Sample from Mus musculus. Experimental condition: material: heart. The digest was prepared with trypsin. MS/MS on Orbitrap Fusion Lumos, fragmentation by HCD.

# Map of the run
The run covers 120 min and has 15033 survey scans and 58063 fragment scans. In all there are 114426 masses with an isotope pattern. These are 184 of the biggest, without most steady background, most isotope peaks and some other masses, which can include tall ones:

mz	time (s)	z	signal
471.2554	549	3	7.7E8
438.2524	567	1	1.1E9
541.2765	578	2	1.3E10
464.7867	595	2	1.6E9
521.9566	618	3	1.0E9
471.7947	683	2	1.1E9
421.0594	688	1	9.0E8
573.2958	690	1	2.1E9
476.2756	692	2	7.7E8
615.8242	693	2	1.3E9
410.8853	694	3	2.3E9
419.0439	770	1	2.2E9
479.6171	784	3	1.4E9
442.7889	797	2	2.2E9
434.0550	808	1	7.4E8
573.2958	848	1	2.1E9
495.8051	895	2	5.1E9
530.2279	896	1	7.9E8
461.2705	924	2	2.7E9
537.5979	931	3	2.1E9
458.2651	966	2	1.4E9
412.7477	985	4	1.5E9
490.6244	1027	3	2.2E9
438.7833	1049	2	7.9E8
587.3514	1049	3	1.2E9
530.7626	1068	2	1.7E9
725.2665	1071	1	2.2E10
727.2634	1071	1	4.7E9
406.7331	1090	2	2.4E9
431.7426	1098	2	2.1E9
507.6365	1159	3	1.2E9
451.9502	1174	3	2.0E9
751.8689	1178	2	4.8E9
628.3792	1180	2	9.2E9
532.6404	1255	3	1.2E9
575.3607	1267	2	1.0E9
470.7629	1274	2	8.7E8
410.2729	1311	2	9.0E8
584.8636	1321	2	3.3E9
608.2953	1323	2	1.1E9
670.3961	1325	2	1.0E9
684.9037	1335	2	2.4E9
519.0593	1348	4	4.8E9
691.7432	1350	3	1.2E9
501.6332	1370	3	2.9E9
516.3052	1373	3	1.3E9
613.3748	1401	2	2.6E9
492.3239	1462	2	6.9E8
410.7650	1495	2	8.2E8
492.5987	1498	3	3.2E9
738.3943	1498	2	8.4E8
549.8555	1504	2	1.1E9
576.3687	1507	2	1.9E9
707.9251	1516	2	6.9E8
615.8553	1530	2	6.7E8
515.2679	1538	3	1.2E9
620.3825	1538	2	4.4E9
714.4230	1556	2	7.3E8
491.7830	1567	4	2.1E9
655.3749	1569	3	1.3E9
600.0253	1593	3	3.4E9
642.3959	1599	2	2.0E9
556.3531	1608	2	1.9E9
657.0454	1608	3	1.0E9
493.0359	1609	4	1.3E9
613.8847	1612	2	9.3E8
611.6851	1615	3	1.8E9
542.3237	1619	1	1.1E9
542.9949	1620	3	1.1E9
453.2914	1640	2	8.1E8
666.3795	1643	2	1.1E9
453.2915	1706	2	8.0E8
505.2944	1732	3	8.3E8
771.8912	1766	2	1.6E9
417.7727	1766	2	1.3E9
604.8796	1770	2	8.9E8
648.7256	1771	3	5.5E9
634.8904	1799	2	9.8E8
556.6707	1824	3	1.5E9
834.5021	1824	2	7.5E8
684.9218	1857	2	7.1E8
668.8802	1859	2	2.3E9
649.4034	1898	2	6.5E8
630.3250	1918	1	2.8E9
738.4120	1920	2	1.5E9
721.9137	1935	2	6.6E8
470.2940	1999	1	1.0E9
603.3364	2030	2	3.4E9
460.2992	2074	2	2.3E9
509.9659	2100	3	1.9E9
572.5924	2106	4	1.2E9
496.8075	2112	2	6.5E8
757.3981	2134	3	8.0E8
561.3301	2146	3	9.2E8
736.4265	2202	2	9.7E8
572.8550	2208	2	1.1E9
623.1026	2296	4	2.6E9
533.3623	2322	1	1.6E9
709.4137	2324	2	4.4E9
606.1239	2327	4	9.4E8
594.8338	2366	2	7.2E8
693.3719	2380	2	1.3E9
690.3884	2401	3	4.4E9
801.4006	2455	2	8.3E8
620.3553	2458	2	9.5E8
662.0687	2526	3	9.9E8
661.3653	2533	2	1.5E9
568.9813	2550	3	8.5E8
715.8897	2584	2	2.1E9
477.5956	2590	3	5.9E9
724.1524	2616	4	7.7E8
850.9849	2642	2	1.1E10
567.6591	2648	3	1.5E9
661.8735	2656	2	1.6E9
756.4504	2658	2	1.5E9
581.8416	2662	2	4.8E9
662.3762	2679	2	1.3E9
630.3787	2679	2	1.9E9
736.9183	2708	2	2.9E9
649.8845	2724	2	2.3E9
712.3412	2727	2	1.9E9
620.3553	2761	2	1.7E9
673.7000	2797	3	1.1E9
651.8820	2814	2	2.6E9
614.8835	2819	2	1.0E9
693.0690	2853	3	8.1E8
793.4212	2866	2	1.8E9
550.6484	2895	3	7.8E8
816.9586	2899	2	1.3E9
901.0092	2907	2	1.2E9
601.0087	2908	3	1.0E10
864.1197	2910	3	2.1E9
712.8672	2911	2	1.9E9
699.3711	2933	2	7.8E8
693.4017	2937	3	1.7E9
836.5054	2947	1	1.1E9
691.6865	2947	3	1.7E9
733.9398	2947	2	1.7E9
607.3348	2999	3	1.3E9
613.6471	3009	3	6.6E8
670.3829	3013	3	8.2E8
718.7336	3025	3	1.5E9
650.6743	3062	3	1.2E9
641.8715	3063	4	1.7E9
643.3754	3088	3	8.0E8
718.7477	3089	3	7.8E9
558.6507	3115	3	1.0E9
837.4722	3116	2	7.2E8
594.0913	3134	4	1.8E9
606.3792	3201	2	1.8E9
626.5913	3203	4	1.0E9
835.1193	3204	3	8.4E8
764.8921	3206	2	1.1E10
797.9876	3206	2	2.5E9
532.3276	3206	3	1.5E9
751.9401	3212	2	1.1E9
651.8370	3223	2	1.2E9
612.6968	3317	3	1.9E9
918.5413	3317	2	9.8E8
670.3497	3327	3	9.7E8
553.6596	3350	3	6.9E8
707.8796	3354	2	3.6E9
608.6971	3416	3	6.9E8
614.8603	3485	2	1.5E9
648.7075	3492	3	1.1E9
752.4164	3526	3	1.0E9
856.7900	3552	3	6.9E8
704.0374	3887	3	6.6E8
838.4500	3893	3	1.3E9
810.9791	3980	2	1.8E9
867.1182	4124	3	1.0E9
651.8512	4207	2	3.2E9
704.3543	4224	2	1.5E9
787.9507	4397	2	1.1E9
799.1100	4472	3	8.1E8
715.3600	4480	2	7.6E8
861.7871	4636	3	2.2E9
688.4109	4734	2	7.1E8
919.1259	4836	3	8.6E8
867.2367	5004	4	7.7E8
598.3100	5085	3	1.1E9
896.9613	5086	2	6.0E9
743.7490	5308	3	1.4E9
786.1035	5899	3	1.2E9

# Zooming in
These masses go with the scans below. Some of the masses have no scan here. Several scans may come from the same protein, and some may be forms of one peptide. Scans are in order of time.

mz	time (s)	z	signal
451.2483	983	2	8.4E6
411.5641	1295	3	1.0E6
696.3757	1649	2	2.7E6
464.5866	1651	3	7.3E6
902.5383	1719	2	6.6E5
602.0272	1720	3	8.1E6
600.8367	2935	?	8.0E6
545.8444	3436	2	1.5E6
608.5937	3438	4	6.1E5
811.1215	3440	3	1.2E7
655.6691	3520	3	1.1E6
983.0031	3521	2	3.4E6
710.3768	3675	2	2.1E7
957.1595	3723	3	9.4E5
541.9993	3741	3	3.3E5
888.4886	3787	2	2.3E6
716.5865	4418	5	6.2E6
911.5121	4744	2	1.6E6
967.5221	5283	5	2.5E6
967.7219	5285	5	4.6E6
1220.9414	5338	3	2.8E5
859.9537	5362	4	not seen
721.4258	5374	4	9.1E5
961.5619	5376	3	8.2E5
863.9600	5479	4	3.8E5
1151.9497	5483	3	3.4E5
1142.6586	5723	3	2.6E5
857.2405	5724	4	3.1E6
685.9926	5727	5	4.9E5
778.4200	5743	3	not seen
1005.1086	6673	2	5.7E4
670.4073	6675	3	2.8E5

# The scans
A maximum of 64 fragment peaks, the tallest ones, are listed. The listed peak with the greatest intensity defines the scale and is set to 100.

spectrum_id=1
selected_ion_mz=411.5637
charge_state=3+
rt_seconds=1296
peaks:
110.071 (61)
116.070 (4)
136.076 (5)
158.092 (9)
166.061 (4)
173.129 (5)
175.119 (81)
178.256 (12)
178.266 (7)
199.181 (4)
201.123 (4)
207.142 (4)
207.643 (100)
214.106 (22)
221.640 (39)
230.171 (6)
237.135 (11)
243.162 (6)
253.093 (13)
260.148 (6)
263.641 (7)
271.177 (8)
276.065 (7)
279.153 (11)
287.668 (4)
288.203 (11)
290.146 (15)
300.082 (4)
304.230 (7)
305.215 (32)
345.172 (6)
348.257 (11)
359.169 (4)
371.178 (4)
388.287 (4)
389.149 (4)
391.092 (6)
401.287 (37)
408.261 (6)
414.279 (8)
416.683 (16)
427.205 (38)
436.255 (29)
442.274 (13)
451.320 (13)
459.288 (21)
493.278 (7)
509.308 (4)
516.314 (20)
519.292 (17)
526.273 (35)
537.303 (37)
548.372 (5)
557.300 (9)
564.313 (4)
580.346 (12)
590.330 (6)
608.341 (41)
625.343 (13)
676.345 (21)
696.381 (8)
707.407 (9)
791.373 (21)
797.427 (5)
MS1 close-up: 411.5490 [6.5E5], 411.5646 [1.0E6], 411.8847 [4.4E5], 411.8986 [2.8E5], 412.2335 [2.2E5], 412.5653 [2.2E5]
Top candidate: [TMTpro]-MTAVVHDR
How sure: near certain
Also possible: none found
Protein: Rieske domain-containing protein (Rfesd, Q8K2P6)
Annotation: y1+ 175.119, immonium H 110.071, b3+ 608.341, y3+ 427.205, b2+ 537.303, y4+ 526.273, tag ion 305.215, b1+ 436.255, y3++ 214.106, b2-H2O+ 519.292, y2+ 290.146, y5+ 625.343, internal HD 253.093, a3+ 580.346, internal VH 237.135, b4+ 707.407, y1-NH3+ 158.092, y6+ 696.381, y4++ 263.641, a1+ 408.261, b3-H2O+ 590.330, y7+ 797.427, a2+ 509.308
Likely co-fragmented peptide: [TMTpro]-HDC[Carbamidomethyl]DLLR (3+, m/z 411.55): y2+ 288.203, y3+ 401.287, y4+ 516.314, b2+ 557.300, y5+ 676.345, y6+ 791.373

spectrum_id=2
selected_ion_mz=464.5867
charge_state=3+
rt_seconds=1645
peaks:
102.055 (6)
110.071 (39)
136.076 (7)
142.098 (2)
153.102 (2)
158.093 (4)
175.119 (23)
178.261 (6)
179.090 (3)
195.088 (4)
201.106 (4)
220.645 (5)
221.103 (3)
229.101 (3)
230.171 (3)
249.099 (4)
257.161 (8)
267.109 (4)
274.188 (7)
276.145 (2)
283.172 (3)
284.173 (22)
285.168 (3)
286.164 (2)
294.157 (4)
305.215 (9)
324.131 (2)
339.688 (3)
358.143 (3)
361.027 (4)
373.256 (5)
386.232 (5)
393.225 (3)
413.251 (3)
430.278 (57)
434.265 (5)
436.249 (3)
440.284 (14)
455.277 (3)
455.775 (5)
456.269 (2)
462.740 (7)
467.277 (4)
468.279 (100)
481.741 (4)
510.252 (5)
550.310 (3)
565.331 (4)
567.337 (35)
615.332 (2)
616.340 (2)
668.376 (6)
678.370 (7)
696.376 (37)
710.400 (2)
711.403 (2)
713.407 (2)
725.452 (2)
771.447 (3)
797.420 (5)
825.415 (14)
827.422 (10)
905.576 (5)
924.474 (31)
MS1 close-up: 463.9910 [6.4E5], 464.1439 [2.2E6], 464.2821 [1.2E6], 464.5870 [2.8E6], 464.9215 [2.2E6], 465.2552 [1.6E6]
Top candidate: [TMTpro]-YPMEHGVVR
How sure: near certain
Also possible: none found
Protein: Beta-centractin (Actr1b, Q8R5C5)
Annotation: b1+ 468.279, y4+ 430.278, immonium H 110.071, b3+ 696.376, y5+ 567.337, y8+ 924.474, y1+ 175.119, y5++ 284.173, b4+ 825.415, a1+ 440.284, y7+ 827.422, tag ion 305.215, y2-NH3+ 257.161, y8++ 462.740, y2+ 274.188, immonium Y 136.076, immonium E 102.055, a3+ 668.376, a4+ 797.420, b6++ 510.252, y3+ 373.256, internal HGV 294.157, internal HG 195.088, y1-NH3+ 158.093, b2+ 565.331, b5++ 481.741, internal EH 267.109, internal PM-CO 201.106, internal EH-H2O 249.099, y4-NH3+ 413.251, y6-H2O++ 339.688, internal PME 358.143, internal PM 229.101, y5-NH3+ 550.310, internal HGVV 393.225, internal EHG 324.131

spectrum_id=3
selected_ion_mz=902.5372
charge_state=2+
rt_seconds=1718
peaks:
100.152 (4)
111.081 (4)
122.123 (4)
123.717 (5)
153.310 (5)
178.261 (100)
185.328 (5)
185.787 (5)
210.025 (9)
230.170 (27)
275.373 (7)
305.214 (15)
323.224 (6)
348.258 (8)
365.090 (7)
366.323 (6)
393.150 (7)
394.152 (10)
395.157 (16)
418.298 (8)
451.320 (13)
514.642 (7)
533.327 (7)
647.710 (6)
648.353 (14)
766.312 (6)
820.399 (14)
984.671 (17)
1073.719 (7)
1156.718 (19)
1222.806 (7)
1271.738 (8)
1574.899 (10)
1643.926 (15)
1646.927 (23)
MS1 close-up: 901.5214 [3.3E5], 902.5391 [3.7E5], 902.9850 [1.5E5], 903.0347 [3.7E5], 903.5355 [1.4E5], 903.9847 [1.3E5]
Top candidate: [TMTpro]-IDDGDK[TMTpro]TK[TMTpro]
How sure: near certain
Also possible: none found
Protein: eIF5-mimic protein 1 (Bzw2, Q91VK1)
Annotation: y5+ 1156.718, y3+ 984.671, tag ion 305.214, b5+ 820.399, b3+ 648.353, y1+ 451.320, y6+ 1271.738, b1+ 418.298, b2+ 533.327

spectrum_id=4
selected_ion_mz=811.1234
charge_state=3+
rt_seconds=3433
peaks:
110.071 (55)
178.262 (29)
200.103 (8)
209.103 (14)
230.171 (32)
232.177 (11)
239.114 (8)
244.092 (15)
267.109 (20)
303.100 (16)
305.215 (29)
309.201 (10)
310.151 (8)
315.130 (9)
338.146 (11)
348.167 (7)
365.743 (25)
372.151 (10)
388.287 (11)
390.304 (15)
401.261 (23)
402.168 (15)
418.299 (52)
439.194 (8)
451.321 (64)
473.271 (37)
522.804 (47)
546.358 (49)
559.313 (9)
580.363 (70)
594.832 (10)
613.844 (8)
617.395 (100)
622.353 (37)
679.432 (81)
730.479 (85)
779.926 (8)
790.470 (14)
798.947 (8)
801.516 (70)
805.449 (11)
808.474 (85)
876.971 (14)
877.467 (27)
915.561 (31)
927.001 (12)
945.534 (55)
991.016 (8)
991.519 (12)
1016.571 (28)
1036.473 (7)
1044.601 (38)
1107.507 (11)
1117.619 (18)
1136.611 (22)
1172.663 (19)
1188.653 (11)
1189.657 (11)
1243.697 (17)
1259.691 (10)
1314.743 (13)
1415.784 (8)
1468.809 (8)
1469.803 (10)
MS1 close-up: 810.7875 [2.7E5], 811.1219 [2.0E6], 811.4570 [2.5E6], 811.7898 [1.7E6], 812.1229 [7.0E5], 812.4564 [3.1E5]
Top candidate: [TMTpro]-LQALANEQAATAHEVEK[TMTpro]
How sure: near certain
Also possible: none found
Protein: a variant or close relative of Kinectin (Ktn1, Q61595)
Annotation: b3+ 617.395, b4+ 730.479, y4+ 808.474, y3+ 679.432, b5+ 801.516, y2+ 580.363, y1+ 451.321, y5+ 945.534, immonium H 110.071, b1+ 418.299, b2+ 546.358, b7+ 1044.601, y5++ 473.271, b6+ 915.561, tag ion 305.215, y6+ 1016.571, b14++ isotope 877.467, internal HE 267.109, b8+ 1172.663, y7+ 1117.619, b9+ 1243.697, internal NE 244.092, a1+ 390.304, y4-H2O+ 790.470, b14++ 876.971, internal AH 209.103, b10+ 1314.743, b16++ isotope 991.519, y8+ isotope 1189.657, internal AHE 338.146, parent-NH3+++ 805.449, y8+ 1188.653, y8++ 594.832, internal NEQ 372.151, y9+ 1259.691, b12-NH3+ 1469.803, y7++ 559.313, internal ANE 315.130, b12-H2O+ 1468.809, internal TAHE 439.194, internal TAH 310.151, b16++ 991.016, internal QA 200.103, b11+ 1415.784, internal HE-CO 239.114

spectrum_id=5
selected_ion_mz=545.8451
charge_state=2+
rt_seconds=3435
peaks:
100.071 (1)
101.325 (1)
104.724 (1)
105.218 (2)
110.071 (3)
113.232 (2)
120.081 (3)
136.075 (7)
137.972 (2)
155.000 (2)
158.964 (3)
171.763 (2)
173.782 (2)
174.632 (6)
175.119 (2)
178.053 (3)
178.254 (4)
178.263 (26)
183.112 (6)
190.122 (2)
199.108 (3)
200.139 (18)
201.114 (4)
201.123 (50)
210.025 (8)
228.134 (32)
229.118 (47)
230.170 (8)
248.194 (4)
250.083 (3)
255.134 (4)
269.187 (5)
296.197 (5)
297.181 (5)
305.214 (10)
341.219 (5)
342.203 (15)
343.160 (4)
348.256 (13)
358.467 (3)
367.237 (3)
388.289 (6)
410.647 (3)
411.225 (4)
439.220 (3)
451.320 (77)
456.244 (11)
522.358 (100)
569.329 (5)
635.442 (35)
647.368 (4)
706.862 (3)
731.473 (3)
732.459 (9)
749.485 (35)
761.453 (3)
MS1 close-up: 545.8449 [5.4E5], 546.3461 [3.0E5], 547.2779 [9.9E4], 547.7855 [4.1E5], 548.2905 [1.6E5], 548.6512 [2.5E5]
Top candidate: DLINLAK[TMTpro]
How sure: very likely
Also possible: none found
Protein: rRNA 2'-O-methyltransferase fibrillarin (Fbl, P35550)
Annotation: y2+ 522.358, y1+ 451.320, a2+ 201.123, b2+ 229.118, y4+ 749.485, y3+ 635.442, internal IN 228.134, internal IN-CO 200.139, b3+ 342.203, b4+ 456.244, tag ion 305.214, y4-NH3+ 732.459, b5+ 569.329, internal LIN 341.219, y4-H2O+ 731.473, b4-NH3+ 439.220

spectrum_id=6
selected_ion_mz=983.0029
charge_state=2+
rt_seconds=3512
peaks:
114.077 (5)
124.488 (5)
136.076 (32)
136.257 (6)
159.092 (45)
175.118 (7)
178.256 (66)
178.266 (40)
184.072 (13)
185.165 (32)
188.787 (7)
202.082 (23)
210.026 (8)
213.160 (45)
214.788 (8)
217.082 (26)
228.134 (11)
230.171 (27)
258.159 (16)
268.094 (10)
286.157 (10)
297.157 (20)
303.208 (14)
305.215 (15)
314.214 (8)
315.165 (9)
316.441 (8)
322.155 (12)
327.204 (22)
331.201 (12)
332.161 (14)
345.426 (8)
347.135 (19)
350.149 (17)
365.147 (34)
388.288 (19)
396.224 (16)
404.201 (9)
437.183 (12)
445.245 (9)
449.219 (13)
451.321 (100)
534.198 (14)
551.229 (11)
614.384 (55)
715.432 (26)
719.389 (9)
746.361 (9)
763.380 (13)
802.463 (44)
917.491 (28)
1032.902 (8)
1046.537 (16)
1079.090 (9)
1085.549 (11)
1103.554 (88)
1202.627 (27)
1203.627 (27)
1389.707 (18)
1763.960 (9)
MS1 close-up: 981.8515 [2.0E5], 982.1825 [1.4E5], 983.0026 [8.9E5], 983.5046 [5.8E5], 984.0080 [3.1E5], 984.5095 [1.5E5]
Top candidate: VLNSYWVGEDSTYK[TMTpro]
How sure: near certain
Also possible: none found
Protein: Large ribosomal subunit protein eL15 (Rpl15, Q9CZM2)
Annotation: y1+ 451.321, y7+ 1103.554, y2+ 614.384, b2+ 213.160, immonium W 159.092, y4+ 802.463, internal NSY 365.147, immonium Y 136.076, a2+ 185.165, y5+ 917.491, y8+ isotope 1203.627, y8+ 1202.627, y3+ 715.432, internal NS 202.082, b3+ 327.204, internal LNS-H2O 297.157, internal NSY-H2O 347.135, internal YW 350.149, b4-H2O+ 396.224, y6+ 1046.537, internal WV-CO 258.159, tag ion 305.215, b6+ 763.380, internal YWV 449.219, internal NS-H2O 184.072, internal SYW 437.183, internal YW-CO 322.155, y7-H2O+ 1085.549, internal LN 228.134, internal NSYW 551.229, internal WV 286.157, internal LNS 315.165

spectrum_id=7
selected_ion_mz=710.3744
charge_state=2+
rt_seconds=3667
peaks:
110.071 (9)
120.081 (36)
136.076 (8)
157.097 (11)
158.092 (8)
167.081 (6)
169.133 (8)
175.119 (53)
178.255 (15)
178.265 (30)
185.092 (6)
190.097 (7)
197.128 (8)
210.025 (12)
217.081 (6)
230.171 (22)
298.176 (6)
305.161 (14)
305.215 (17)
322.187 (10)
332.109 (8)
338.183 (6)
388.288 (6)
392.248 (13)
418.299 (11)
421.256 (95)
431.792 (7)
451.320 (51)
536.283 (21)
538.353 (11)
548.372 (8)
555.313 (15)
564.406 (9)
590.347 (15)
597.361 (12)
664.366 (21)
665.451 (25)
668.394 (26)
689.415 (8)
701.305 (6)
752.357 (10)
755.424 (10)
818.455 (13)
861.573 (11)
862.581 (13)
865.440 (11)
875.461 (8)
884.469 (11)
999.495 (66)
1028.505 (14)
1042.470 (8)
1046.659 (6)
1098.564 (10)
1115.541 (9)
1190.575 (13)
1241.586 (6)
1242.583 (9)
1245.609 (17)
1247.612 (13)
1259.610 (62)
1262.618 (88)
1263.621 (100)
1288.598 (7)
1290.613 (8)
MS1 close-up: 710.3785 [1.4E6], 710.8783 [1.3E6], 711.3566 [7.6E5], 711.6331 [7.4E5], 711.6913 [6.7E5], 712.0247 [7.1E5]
Top candidate: [TMTpro]-SYLSEDVFR
How sure: near certain
Also possible: none found
Protein: Leucyl-cystinyl aminopeptidase (Lnpep, Q8C129)
Annotation: y3+ 421.256, b6+ 999.495, y1+ 175.119, immonium F 120.081, b3+ 668.394, y4+ 536.283, tag ion 305.215, b2+ 555.313, y2-NH3+ 305.161, y8+ 1028.505, b1+ 392.248, b5+ 884.469, y7+ 865.440, y2+ 322.187, y6+ 752.357, b7+ 1098.564, b4+ 755.424, internal SED 332.109, y1-NH3+ 158.092, immonium Y 136.076

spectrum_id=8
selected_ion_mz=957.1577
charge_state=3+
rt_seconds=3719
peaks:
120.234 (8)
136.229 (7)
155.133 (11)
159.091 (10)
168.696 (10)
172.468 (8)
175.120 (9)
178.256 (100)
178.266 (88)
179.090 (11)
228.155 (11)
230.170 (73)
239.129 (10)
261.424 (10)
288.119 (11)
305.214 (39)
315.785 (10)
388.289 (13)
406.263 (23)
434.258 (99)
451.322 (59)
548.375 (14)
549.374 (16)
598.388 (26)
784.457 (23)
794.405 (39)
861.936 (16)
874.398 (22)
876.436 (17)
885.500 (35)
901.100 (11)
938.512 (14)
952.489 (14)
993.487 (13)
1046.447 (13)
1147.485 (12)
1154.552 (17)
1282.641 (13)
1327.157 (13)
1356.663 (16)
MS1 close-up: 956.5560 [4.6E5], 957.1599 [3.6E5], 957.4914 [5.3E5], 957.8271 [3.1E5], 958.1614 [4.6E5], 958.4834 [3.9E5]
Top candidate: [TMTpro]-EPFK[TMTpro]C[Carbamidomethyl]DSDYYATGEFK[TMTpro]
How sure: very likely
Also possible: none found
Protein: Rieske domain-containing protein (Rfesd, Q8K2P6)
Annotation: b1+ 434.258, y1+ 451.322, b8++ 794.405, tag ion 305.214, y5+ 885.500, y2+ 598.388, a1+ 406.263, y4+ 784.457, internal PFK[TMTpro]C[Carbamidomethyl]D 952.489, internal TGE 288.119

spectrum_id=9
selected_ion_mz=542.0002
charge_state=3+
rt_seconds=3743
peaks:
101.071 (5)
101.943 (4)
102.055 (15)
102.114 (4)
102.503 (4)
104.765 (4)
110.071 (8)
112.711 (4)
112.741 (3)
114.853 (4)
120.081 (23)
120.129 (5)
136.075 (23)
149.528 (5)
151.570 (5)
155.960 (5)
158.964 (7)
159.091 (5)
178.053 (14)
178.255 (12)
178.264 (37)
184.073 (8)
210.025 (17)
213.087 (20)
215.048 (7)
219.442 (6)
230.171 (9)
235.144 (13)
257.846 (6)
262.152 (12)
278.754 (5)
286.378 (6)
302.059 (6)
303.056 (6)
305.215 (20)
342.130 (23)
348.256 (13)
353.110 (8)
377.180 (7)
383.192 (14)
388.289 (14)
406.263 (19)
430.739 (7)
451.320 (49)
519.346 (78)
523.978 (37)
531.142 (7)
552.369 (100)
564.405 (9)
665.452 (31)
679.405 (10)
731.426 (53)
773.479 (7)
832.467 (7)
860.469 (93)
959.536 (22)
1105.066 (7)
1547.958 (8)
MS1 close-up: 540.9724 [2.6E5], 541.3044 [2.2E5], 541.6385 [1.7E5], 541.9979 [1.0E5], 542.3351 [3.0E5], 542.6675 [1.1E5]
Top candidate: [TMTpro]-TLPDEVLTK[TMTpro]
How sure: near certain
Also possible: none found
Protein: Apoptosis inhibitor 5 (Api5, O35841)
Annotation: y2+ 552.369, b5+ 860.469, b2+ 519.346, b4+ 731.426, y1+ 451.320, y3+ 665.452, internal PDE 342.130, b6+ 959.536, internal PD 213.087, tag ion 305.215, b1+ 406.263, immonium E 102.055

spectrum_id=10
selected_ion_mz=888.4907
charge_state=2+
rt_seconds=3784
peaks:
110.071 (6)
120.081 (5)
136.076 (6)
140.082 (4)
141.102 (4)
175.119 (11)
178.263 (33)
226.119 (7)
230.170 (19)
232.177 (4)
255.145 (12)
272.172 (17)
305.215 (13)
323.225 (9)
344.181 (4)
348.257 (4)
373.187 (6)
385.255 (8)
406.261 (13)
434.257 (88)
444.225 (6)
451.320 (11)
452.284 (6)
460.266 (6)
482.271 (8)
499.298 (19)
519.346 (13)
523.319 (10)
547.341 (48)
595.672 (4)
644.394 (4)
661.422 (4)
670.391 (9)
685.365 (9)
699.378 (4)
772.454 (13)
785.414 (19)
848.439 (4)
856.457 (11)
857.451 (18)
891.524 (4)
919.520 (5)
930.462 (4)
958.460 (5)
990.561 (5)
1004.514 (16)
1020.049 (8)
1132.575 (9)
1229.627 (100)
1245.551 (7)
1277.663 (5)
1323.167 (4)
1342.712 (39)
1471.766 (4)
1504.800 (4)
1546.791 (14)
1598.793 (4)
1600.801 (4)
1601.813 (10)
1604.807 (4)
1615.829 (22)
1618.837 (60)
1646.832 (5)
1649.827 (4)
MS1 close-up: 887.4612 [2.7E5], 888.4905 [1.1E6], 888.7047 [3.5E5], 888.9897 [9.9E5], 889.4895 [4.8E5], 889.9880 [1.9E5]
Top candidate: [TMTpro]-ELPQFATGENLPR
How sure: very likely
Also possible: none found
Protein: Apoptosis inhibitor 5 (Api5, O35841)
Annotation: y11+ 1229.627, b1+ 434.257, b2+ 547.341, y12+ 1342.712, y4+ 499.298, y8+ 857.451, y2+ 272.172, y9+ 1004.514, a1+ 406.261, b4+ 772.454, tag ion 305.215, a2+ 519.346, y2-NH3+ 255.145, y1+ 175.119, y10+ 1132.575, y6+ 685.365, y4-NH3+ 482.271, y3+ 385.255, internal PQ 226.119, internal PQF 373.187, internal PQFA 444.225, b5+ 919.520, immonium F 120.081, b9+ 1277.663, b6+ 990.561, b3+ 644.394, a5+ 891.524, b11+ 1504.800
Likely co-fragmented peptide: [TMTpro]-FAFDAC[Carbamidomethyl]NDVPAPPK[TMTpro]ESSASEGADQK[TMTpro] (4+, m/z 888.45): y1+ 451.320, b2+ 523.319, b3+ 670.391, b4+ 785.414, b5+ 856.457, b8+ 1245.551

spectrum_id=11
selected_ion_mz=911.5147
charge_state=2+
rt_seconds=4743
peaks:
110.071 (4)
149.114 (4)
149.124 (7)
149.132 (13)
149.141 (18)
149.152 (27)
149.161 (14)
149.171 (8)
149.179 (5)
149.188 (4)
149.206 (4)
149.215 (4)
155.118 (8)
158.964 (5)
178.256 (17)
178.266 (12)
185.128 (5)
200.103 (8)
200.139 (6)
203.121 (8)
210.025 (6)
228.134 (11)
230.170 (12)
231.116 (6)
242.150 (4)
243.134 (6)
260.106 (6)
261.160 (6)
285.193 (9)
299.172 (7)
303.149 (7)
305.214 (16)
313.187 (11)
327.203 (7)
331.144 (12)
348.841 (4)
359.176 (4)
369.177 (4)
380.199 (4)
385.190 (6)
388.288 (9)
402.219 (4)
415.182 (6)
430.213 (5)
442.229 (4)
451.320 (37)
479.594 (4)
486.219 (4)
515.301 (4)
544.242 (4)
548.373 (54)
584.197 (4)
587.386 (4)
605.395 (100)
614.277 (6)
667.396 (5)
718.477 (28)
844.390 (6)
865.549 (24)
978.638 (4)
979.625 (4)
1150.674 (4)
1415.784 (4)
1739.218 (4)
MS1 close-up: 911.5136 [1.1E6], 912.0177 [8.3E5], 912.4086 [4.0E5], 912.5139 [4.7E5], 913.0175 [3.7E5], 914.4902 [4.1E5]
Top candidate: VMAGALEGDLFIGPK[TMTpro]
How sure: toss-up
Also possible: VMAGALEGDIFIGPK[TMTpro], toss-up
Mass alone cannot separate the I and L versions.
Protein: Beta-centractin (Actr1b, Q8R5C5) (or a close relative)
Annotation for the first candidate: y3+ 605.395, y2+ 548.373, y1+ 451.320, y4+ 718.477, y5+ 865.549, tag ion 305.214, internal MAGA 331.144, internal AGAL 313.187, internal AGA 200.103, a2+ 203.121, internal LF 261.160, internal MAG 260.106, internal LE 243.134, internal LEGD 415.182, b2+ 231.116, b9+ 844.390, b5+ 430.213, internal AL 185.128, y8+ 1150.674, y6+ 978.638, a5+ 402.219, b4+ 359.176, internal GAL 242.150, y3-H2O+ 587.386

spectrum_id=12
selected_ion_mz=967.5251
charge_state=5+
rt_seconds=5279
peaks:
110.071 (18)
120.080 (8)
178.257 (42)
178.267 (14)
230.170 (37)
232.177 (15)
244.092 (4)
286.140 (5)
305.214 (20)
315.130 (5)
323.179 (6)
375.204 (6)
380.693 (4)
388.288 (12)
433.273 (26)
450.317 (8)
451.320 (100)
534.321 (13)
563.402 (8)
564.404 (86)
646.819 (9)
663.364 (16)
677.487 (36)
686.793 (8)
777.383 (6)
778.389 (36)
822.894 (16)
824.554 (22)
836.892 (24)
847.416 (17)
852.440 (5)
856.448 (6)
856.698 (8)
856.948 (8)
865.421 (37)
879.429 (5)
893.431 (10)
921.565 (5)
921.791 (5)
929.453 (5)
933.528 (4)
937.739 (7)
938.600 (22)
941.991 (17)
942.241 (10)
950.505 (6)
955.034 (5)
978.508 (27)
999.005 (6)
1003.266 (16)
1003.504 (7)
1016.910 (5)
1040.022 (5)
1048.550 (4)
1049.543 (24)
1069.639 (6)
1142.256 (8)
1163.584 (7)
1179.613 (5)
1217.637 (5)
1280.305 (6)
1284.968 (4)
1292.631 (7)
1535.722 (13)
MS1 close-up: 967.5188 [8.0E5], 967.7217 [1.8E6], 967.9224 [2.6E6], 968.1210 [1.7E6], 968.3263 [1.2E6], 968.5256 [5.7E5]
Top candidate: [TMTpro]-QTEDSLANEQDHLASK[TMTpro]EEELK[TMTpro]DVQNMNFLLK[TMTpro]
How sure: near certain
Also possible: none found
Protein: Kinectin (Ktn1, Q61595)
Annotation: y1+ 451.320, y2+ 564.404, b5+ 865.421, b4+ 778.389, y3+ 677.487, b6+ 978.508, b1+ 433.273, b7+ 1049.543, b12++ 836.892, y5+ 938.600, y4+ 824.554, tag ion 305.214, immonium H 110.071, b5-H2O+ 847.416, b3+ 663.364, b11+ 1535.722, b2+ 534.321, b13++ 893.431, immonium F 120.080, b8+ 1163.584, b9+ 1292.631, y6+ 1069.639, internal NFL 375.204, a6+ 950.505, y18+++ 1016.910, b19+++ 921.791, b16-H2O++ 1179.613, internal ANE 315.130, b24+++ 1217.637, y5-NH3+ 921.565, internal NE 244.092

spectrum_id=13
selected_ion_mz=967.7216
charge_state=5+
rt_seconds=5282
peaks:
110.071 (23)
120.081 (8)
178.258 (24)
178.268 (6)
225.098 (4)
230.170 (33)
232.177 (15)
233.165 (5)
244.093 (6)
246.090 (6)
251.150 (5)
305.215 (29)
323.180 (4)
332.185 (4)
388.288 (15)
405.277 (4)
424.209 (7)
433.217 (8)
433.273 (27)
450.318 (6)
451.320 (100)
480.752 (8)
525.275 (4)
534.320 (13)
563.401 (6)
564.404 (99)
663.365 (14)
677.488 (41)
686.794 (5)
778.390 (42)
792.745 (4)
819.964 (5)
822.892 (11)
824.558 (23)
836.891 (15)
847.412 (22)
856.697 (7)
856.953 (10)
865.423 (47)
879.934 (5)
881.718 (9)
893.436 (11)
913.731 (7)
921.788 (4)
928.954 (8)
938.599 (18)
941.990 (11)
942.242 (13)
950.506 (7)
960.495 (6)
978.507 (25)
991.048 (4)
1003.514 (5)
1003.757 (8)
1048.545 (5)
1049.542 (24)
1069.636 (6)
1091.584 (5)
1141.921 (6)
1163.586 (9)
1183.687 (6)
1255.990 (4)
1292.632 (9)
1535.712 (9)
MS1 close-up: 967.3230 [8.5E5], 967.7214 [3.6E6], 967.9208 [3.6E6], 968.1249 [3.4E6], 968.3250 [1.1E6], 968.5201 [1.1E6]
Top candidate: [TMTpro]-QTEDSLANEQDHLASK[TMTpro]EEELK[TMTpro]DVQNMNFLLK[TMTpro] at M+1
How sure: very likely
Also possible: none found
Protein: Kinectin (Ktn1, Q61595)
Annotation: y1+ 451.320, y2+ 564.404, b5+ 865.423, b4+ 778.390, y3+ 677.488, tag ion 305.215, b1+ 433.273, b6+ 978.507, b7+ 1049.542, y4+ 824.558, immonium H 110.071, b5-H2O+ 847.412, y5+ 938.599, b12++ 836.891, b3+ 663.365, b2+ 534.320, b13++ 893.436, b11+ 1535.712, b9+ 1292.632, b8+ 1163.586, b14++ 928.954, immonium F 120.081, a6+ 950.506, y7+ 1183.687, y6+ 1069.636, internal NE 244.093, internal NM 246.090, b22+++ 1141.921, b6-H2O+ 960.495, internal HL 251.150, b19+++ 921.788, a1+ 405.277, b16+++ 792.745

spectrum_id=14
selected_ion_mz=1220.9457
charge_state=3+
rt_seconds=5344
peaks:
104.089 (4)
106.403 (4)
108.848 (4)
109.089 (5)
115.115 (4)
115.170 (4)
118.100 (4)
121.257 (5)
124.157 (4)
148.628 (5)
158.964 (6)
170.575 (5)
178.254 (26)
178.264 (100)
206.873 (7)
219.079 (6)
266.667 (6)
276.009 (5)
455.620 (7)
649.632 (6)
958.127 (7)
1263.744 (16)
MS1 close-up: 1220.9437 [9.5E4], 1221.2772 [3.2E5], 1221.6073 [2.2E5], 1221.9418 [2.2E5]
Top candidate: unassigned

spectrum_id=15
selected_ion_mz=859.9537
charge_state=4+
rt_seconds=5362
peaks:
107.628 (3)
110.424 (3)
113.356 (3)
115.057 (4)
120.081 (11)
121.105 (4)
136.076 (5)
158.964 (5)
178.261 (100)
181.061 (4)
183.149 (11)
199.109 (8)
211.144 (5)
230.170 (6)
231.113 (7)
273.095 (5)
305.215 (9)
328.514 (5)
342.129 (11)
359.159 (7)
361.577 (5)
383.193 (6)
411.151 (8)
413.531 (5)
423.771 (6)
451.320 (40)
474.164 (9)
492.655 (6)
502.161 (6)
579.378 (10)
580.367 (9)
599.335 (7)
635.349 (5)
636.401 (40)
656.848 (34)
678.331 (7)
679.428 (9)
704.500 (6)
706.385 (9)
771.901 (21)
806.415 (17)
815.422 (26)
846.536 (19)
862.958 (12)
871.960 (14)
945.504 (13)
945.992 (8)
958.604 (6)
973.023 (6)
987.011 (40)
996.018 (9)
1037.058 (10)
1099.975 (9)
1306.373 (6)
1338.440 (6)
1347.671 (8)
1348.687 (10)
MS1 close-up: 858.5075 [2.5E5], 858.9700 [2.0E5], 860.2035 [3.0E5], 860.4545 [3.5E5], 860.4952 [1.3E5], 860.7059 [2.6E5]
Top candidate: [TMTpro]-EEDSK[TMTpro]DVMSLFTVPEDC[Carbamidomethyl]PIGQK[TMTpro]
How sure: near certain
Also possible: none found
Protein: AMP deaminase 3 (Ampd3, O08739)
Annotation: b12-H2O++ 987.011, y1+ 451.320, y3+ 636.401, b6++ 656.848, b9++ 815.422, b8++ 771.901, y5+ 846.536, b9-H2O++ 806.415, b10++ 871.960, b11++ 945.504, b10-H2O++ 862.958, internal PI-CO 183.149, immonium F 120.081, internal PED 342.129, y2+ 579.378, tag ion 305.215, b12++ 996.018, b7++ 706.385, y9+ 1347.671, b5++ 599.335, b3+ 678.331, y5++ 423.771, internal PEDC[Carbamidomethyl] 502.161, internal PI 211.144

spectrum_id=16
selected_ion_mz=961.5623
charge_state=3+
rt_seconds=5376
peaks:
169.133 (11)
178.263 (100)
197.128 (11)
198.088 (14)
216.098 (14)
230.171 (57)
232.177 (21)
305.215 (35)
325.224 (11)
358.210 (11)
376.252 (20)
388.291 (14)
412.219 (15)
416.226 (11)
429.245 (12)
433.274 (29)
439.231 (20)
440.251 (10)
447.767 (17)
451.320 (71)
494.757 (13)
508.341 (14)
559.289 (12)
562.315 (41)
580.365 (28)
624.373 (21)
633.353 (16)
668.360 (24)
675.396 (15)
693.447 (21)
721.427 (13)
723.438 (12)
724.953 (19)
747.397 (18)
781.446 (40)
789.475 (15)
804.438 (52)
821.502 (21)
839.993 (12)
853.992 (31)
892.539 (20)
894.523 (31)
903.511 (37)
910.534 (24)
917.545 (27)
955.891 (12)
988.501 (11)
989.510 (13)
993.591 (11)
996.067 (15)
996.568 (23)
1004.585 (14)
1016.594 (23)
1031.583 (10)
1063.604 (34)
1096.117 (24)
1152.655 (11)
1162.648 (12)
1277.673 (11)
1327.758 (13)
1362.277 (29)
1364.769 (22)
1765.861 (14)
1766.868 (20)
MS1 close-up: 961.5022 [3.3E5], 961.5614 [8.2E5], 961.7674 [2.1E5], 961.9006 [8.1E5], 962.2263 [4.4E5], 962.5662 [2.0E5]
Top candidate: [TMTpro]-QEIEVLK[TMTpro]EEIGNAQLEK[TMTpro]
How sure: near certain
Also possible: none found
Protein: Kinectin (Ktn1, Q61595)
Annotation: y1+ 451.320, b4+ 804.438, b2+ 562.315, b5+ 903.511, tag ion 305.215, y7+ 1063.604, b9++ 853.992, b1+ 433.274, y2+ 580.365, b10++ 910.534, y14-NH3++ 1096.117, b6+ 1016.594, b12++ isotope 996.568, y3+ 693.447, y4+ 821.502, y5+ 892.539, b7++ 724.953, b8++ 789.475, b3+ 675.396, b12++ 996.067, parent-NH3+++ 955.891, y15-NH3++ 1152.655, b13++ 1031.583

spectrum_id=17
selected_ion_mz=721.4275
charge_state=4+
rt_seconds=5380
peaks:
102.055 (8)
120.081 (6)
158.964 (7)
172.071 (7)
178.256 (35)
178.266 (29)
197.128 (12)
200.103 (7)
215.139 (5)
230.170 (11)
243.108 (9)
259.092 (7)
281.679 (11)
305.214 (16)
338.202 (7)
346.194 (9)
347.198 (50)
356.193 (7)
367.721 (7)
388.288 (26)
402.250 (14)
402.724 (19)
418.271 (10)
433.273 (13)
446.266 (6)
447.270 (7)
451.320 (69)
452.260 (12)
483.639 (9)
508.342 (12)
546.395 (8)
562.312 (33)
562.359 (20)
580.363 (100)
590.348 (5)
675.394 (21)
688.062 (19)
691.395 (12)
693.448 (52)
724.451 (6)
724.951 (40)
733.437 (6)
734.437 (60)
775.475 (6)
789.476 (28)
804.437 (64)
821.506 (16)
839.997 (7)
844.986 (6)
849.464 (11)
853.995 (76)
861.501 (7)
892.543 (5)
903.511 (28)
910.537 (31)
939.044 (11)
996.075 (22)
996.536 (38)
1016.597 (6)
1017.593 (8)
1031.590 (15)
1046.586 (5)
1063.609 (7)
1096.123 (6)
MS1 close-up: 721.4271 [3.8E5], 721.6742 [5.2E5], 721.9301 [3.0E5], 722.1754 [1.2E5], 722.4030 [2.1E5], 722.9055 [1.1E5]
Same neutral mass as scan 16, in a different charge state and at about the same time. Recurring here: scan 16's b12++, b13++, y1+, y2+, y3+, y4+, y5+ and y7+.
Top candidate: [TMTpro]-QEIEVLK[TMTpro]EEIGNAQLEK[TMTpro]
How sure: very likely
Also possible: none found
Protein: Kinectin (Ktn1, Q61595)
Annotation: y2+ 580.363, b9++ 853.995, y1+ 451.320, b4+ 804.437, y3+ 693.448, b7++ 724.951, b2+ 562.312, b10++ 910.537, b5+ 903.511, b8++ 789.476, b12++ 996.075, b3+ 675.394, y2-H2O+ 562.359, tag ion 305.214, y4+ 821.506, b13++ 1031.590, y4-H2O++ 402.250, b1+ 433.273, internal K[TMTpro]EE 691.395, b11++ 939.044, y2-H2O++ 281.679, internal GNA 243.108, internal LK[TMTpro] 546.395, immonium E 102.055, internal EE 259.092, internal AQ 200.103, y7+ 1063.609, internal IGNA 356.193, internal GN 172.071, b9-H2O++ 844.986, b6+ 1016.597, y14-NH3++ 1096.123, y7-NH3+ 1046.586, y5+ 892.543

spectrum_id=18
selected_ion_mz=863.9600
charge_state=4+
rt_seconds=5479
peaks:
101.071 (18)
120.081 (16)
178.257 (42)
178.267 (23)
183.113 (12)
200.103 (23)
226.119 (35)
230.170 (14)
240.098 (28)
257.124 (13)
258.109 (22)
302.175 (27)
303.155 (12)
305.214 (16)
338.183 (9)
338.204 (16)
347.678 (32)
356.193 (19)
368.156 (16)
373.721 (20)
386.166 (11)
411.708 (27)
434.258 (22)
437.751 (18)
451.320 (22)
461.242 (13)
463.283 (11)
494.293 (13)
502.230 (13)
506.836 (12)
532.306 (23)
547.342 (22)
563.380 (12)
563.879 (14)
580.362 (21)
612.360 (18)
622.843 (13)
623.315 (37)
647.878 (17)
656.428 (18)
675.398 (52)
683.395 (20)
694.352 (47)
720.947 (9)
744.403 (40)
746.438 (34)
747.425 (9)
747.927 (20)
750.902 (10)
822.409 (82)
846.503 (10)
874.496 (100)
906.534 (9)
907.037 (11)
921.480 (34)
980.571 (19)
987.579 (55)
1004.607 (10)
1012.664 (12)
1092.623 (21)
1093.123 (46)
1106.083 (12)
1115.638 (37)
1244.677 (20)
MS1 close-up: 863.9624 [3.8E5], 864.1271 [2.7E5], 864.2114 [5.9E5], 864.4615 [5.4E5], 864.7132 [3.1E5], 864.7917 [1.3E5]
Top candidate: [TMTpro]-GTC[Carbamidomethyl]AQVC[Carbamidomethyl]STPQFEELESVLK[TMTpro]EK[TMTpro]
How sure: near certain
Also possible: none found
Protein: Kinectin (Ktn1, Q61595)
Annotation: b5+ 822.409, b4+ 694.352, y13++ isotope 1093.123, b3+ 623.315, b6+ 921.480, y1+ 451.320, y13++ 1092.623, y2+ 580.362, y6++ 656.428, immonium Q 101.071, immonium F 120.081, tag ion 305.214, y4++ isotope 563.879, internal PQFE 502.230, y4++ 563.380, y3++ 506.836, y3+ 1012.664, y10++ isotope 907.037, b2+ 463.283, y10++ 906.534, y7++ 720.947

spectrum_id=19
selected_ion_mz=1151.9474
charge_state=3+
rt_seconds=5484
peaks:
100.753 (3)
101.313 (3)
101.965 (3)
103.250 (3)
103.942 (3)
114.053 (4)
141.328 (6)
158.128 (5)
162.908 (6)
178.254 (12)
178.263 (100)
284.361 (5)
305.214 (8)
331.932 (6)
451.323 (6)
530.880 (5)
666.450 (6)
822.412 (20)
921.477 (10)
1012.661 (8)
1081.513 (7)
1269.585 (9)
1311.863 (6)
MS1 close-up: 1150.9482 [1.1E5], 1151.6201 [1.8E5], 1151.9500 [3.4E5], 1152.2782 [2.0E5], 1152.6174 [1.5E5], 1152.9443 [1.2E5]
Top candidate: [TMTpro]-GTC[Carbamidomethyl]AQVC[Carbamidomethyl]STPQFEELESVLK[TMTpro]EK[TMTpro] at M+1
How sure: very likely
Also possible: none found
Protein: Kinectin (Ktn1, Q61595)
Annotation: b5+ 822.412, b6+ 921.477, b9+ 1269.585, tag ion 305.214, y3+ 1012.661, b7+ 1081.513, y6+ 1311.863, y1+ 451.323

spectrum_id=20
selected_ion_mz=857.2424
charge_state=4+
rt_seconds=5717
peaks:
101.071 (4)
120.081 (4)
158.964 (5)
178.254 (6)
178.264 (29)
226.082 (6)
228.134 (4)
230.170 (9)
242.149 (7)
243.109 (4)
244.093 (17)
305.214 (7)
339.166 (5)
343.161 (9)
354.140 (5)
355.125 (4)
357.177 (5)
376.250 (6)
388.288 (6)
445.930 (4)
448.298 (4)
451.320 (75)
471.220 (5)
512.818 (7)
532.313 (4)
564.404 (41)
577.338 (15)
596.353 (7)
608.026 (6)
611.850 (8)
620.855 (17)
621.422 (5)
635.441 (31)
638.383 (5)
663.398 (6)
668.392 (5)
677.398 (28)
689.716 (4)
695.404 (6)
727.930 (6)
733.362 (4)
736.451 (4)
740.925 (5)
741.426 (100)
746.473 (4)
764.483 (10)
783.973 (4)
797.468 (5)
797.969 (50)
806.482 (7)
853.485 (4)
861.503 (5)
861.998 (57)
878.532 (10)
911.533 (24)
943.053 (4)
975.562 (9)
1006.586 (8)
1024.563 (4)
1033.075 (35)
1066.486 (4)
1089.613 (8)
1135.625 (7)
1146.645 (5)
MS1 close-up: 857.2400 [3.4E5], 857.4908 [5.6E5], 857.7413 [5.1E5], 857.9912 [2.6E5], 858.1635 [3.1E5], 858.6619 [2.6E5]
Top candidate: [TMTpro]-ASK[TMTpro]EESLQIQVQDILEQNEALK[TMTpro]
How sure: near certain
Also possible: none found
Protein: Kinectin (Ktn1, Q61595)
Annotation: b8++ 741.426, y1+ 451.320, b10++ 861.998, b9++ 797.969, y2+ 564.404, b13++ 1033.075, y3+ 635.441, b7++ 677.398, b11++ 911.533, internal QD 244.093, b6++ 620.855, b5++ 577.338, y4+ 764.483, y5+ 878.532, b12++ 975.562, internal VQD 343.161, b6-H2O++ 611.850, b14++ 1089.613, y6+ 1006.586, internal LQ 242.149, b4++ 512.818, tag ion 305.214, y7+ 1135.625, b1+ 376.250, internal QDI 357.177, y5-NH3+ 861.503, internal QVQD 471.220, b7-H2O++ 668.392, internal QN 243.109, y4-H2O+ 746.473, immonium Q 101.071, b3++ 448.298, b10-NH3++ 853.485, b13-NH3++ 1024.563, internal QV 228.134

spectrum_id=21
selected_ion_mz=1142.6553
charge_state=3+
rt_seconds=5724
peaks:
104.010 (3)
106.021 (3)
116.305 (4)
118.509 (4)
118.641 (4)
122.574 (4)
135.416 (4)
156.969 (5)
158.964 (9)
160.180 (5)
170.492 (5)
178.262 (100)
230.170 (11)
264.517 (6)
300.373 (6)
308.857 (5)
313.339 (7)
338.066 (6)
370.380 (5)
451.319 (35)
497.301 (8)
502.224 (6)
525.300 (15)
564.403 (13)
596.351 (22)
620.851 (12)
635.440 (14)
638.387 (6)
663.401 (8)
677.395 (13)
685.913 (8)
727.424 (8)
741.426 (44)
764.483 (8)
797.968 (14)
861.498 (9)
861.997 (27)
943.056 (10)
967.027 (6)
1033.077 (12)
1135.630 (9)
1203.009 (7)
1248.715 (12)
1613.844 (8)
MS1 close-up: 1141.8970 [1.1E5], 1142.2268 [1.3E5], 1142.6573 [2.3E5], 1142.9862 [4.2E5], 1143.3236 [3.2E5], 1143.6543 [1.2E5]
Same neutral mass as scan 20, at another charge and at about the same time. Shared peaks include that scan's b9++, b10++, b13++, y1+, y2+, y3+, y4+ and y7+.
Top candidate: [TMTpro]-ASK[TMTpro]EESLQIQVQDILEQNEALK[TMTpro]
How sure: near certain
Also possible: none found
Protein: Kinectin (Ktn1, Q61595)
Annotation: b8++ 741.426, y1+ 451.319, b10++ 861.997, b9++ 797.968, y3+ 635.440, y2+ 564.403, b7++ 677.395, y8+ 1248.715, b13++ 1033.077, b6++ 620.851, y7+ 1135.630, y5-NH3+ 861.498, y4+ 764.483

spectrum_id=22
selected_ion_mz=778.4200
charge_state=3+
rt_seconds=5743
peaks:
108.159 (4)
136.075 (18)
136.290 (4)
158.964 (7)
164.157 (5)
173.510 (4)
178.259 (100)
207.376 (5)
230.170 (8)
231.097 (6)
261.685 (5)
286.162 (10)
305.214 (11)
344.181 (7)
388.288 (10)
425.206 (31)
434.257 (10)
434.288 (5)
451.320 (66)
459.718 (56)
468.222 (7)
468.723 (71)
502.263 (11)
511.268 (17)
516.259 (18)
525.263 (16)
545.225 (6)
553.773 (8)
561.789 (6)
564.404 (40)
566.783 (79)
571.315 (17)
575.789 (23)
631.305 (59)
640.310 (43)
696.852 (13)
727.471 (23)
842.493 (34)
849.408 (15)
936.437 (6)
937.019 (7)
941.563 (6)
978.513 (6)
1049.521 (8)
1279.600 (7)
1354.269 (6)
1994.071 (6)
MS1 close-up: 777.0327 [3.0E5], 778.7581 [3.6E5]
Top candidate: [TMTpro]-EHYDSLTELVDYLK[TMTpro]
How sure: near certain
Also possible: none found
Protein: Metalloreductase STEAP4 (Steap4, Q923B6)
Annotation: b7-H2O++ 566.783, b5++ 468.723, y1+ 451.320, b8-H2O++ 631.305, b5-H2O++ 459.718, b8++ 640.310, y2+ 564.404, y4+ 842.493, b4++ 425.206, y3+ 727.471, b7++ 575.789, b6-H2O++ 516.259, immonium Y 136.075, b2+ 571.315, b6++ 525.263, b4+ 849.408, b9++ 696.852, tag ion 305.214, b2++ 286.162, b1+ 434.257, b6+ 1049.521, internal LTE 344.181, y5+ 941.563, internal TE 231.097, b5+ 936.437

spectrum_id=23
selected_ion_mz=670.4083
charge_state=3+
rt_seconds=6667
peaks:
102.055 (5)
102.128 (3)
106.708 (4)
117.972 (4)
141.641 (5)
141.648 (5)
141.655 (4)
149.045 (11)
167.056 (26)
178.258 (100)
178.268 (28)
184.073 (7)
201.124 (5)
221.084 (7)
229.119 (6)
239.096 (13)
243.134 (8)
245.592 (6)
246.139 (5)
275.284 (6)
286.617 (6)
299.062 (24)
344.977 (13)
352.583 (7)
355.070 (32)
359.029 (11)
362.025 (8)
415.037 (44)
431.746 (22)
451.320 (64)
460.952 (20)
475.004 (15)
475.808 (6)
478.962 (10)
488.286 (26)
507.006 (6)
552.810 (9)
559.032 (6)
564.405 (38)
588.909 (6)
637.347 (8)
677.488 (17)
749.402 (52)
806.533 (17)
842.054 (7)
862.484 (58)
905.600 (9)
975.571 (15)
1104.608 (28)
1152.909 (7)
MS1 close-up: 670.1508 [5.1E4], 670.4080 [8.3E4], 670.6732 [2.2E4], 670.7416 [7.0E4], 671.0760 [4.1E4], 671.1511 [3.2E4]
Top candidate: [TMTpro]-SVEELLEVELLK[TMTpro]
How sure: near certain
Also possible: none found
Protein: Kinectin (Ktn1, Q61595)
Annotation: y1+ 451.320, b5+ 862.484, b4+ 749.402, y2+ 564.405, b7+ 1104.608, y4+ 806.533, y3+ 677.488, b6+ 975.571, y5+ 905.600, immonium E 102.055

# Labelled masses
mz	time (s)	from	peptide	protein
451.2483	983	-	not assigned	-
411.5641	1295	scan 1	[TMTpro]-MTAVVHDR	Rfesd
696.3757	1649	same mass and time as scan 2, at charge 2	[TMTpro]-YPMEHGVVR	Actr1b
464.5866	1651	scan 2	[TMTpro]-YPMEHGVVR	Actr1b
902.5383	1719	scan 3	[TMTpro]-IDDGDK[TMTpro]TK[TMTpro]	Bzw2
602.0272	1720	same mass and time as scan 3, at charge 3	[TMTpro]-IDDGDK[TMTpro]TK[TMTpro]	Bzw2
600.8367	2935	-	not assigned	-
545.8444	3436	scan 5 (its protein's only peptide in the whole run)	DLINLAK[TMTpro]	Fbl (rests on one peptide)
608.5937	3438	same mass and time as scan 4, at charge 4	[TMTpro]-LQALANEQAATAHEVEK[TMTpro]	a variant or close relative of Ktn1
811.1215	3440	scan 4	[TMTpro]-LQALANEQAATAHEVEK[TMTpro]	a variant or close relative of Ktn1
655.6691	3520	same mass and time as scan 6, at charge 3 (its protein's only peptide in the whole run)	VLNSYWVGEDSTYK[TMTpro]	Rpl15 (rests on one peptide)
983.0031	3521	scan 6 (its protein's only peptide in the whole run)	VLNSYWVGEDSTYK[TMTpro]	Rpl15 (rests on one peptide)
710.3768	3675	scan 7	[TMTpro]-SYLSEDVFR	Lnpep
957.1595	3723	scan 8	[TMTpro]-EPFK[TMTpro]C[Carbamidomethyl]DSDYYATGEFK[TMTpro]	Rfesd
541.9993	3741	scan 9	[TMTpro]-TLPDEVLTK[TMTpro]	Api5
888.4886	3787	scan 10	[TMTpro]-ELPQFATGENLPR	Api5
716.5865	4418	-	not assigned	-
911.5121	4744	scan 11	VMAGALEGDLFIGPK[TMTpro] (I or L uncertain)	Actr1b (or a close relative)
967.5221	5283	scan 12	[TMTpro]-QTEDSLANEQDHLASK[TMTpro]EEELK[TMTpro]DVQNMNFLLK[TMTpro]	Ktn1
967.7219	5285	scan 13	[TMTpro]-QTEDSLANEQDHLASK[TMTpro]EEELK[TMTpro]DVQNMNFLLK[TMTpro] at M+1	Ktn1
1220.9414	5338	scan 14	not assigned	-
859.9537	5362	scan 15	[TMTpro]-EEDSK[TMTpro]DVMSLFTVPEDC[Carbamidomethyl]PIGQK[TMTpro]	Ampd3
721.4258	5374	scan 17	[TMTpro]-QEIEVLK[TMTpro]EEIGNAQLEK[TMTpro]	Ktn1
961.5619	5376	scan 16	[TMTpro]-QEIEVLK[TMTpro]EEIGNAQLEK[TMTpro]	Ktn1
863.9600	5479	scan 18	[TMTpro]-GTC[Carbamidomethyl]AQVC[Carbamidomethyl]STPQFEELESVLK[TMTpro]EK[TMTpro]	Ktn1
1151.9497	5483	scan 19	[TMTpro]-GTC[Carbamidomethyl]AQVC[Carbamidomethyl]STPQFEELESVLK[TMTpro]EK[TMTpro] at M+1	Ktn1
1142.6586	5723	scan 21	[TMTpro]-ASK[TMTpro]EESLQIQVQDILEQNEALK[TMTpro]	Ktn1
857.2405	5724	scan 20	[TMTpro]-ASK[TMTpro]EESLQIQVQDILEQNEALK[TMTpro]	Ktn1
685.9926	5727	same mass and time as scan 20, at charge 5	[TMTpro]-ASK[TMTpro]EESLQIQVQDILEQNEALK[TMTpro]	Ktn1
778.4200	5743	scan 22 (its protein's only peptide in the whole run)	[TMTpro]-EHYDSLTELVDYLK[TMTpro]	Steap4 (rests on one peptide)
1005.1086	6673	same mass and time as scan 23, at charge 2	[TMTpro]-SVEELLEVELLK[TMTpro]	Ktn1
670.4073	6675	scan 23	[TMTpro]-SVEELLEVELLK[TMTpro]	Ktn1

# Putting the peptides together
- Scans 1 and 8: 2 peptides of Rieske domain-containing protein (Rfesd, Q8K2P6). These scans cover residues 32-39 and 136-151 of its 157 residues.
- Scans 2 and 11: 2 peptides of Beta-centractin (Actr1b, Q8R5C5). These scans cover residues 47-61 and 73-81 of its 376 residues. 1 of the peptides could also come from a close relative.
- Scans 4, 12, 13, 16, 17, 18, 19, 20, 21 and 23: 6 peptides of Kinectin (Ktn1, Q61595) or of its close relatives.
- Scans 9 and 10: 2 peptides of Apoptosis inhibitor 5 (Api5, O35841). These scans cover residues 85-97 and 161-169 of its 504 residues.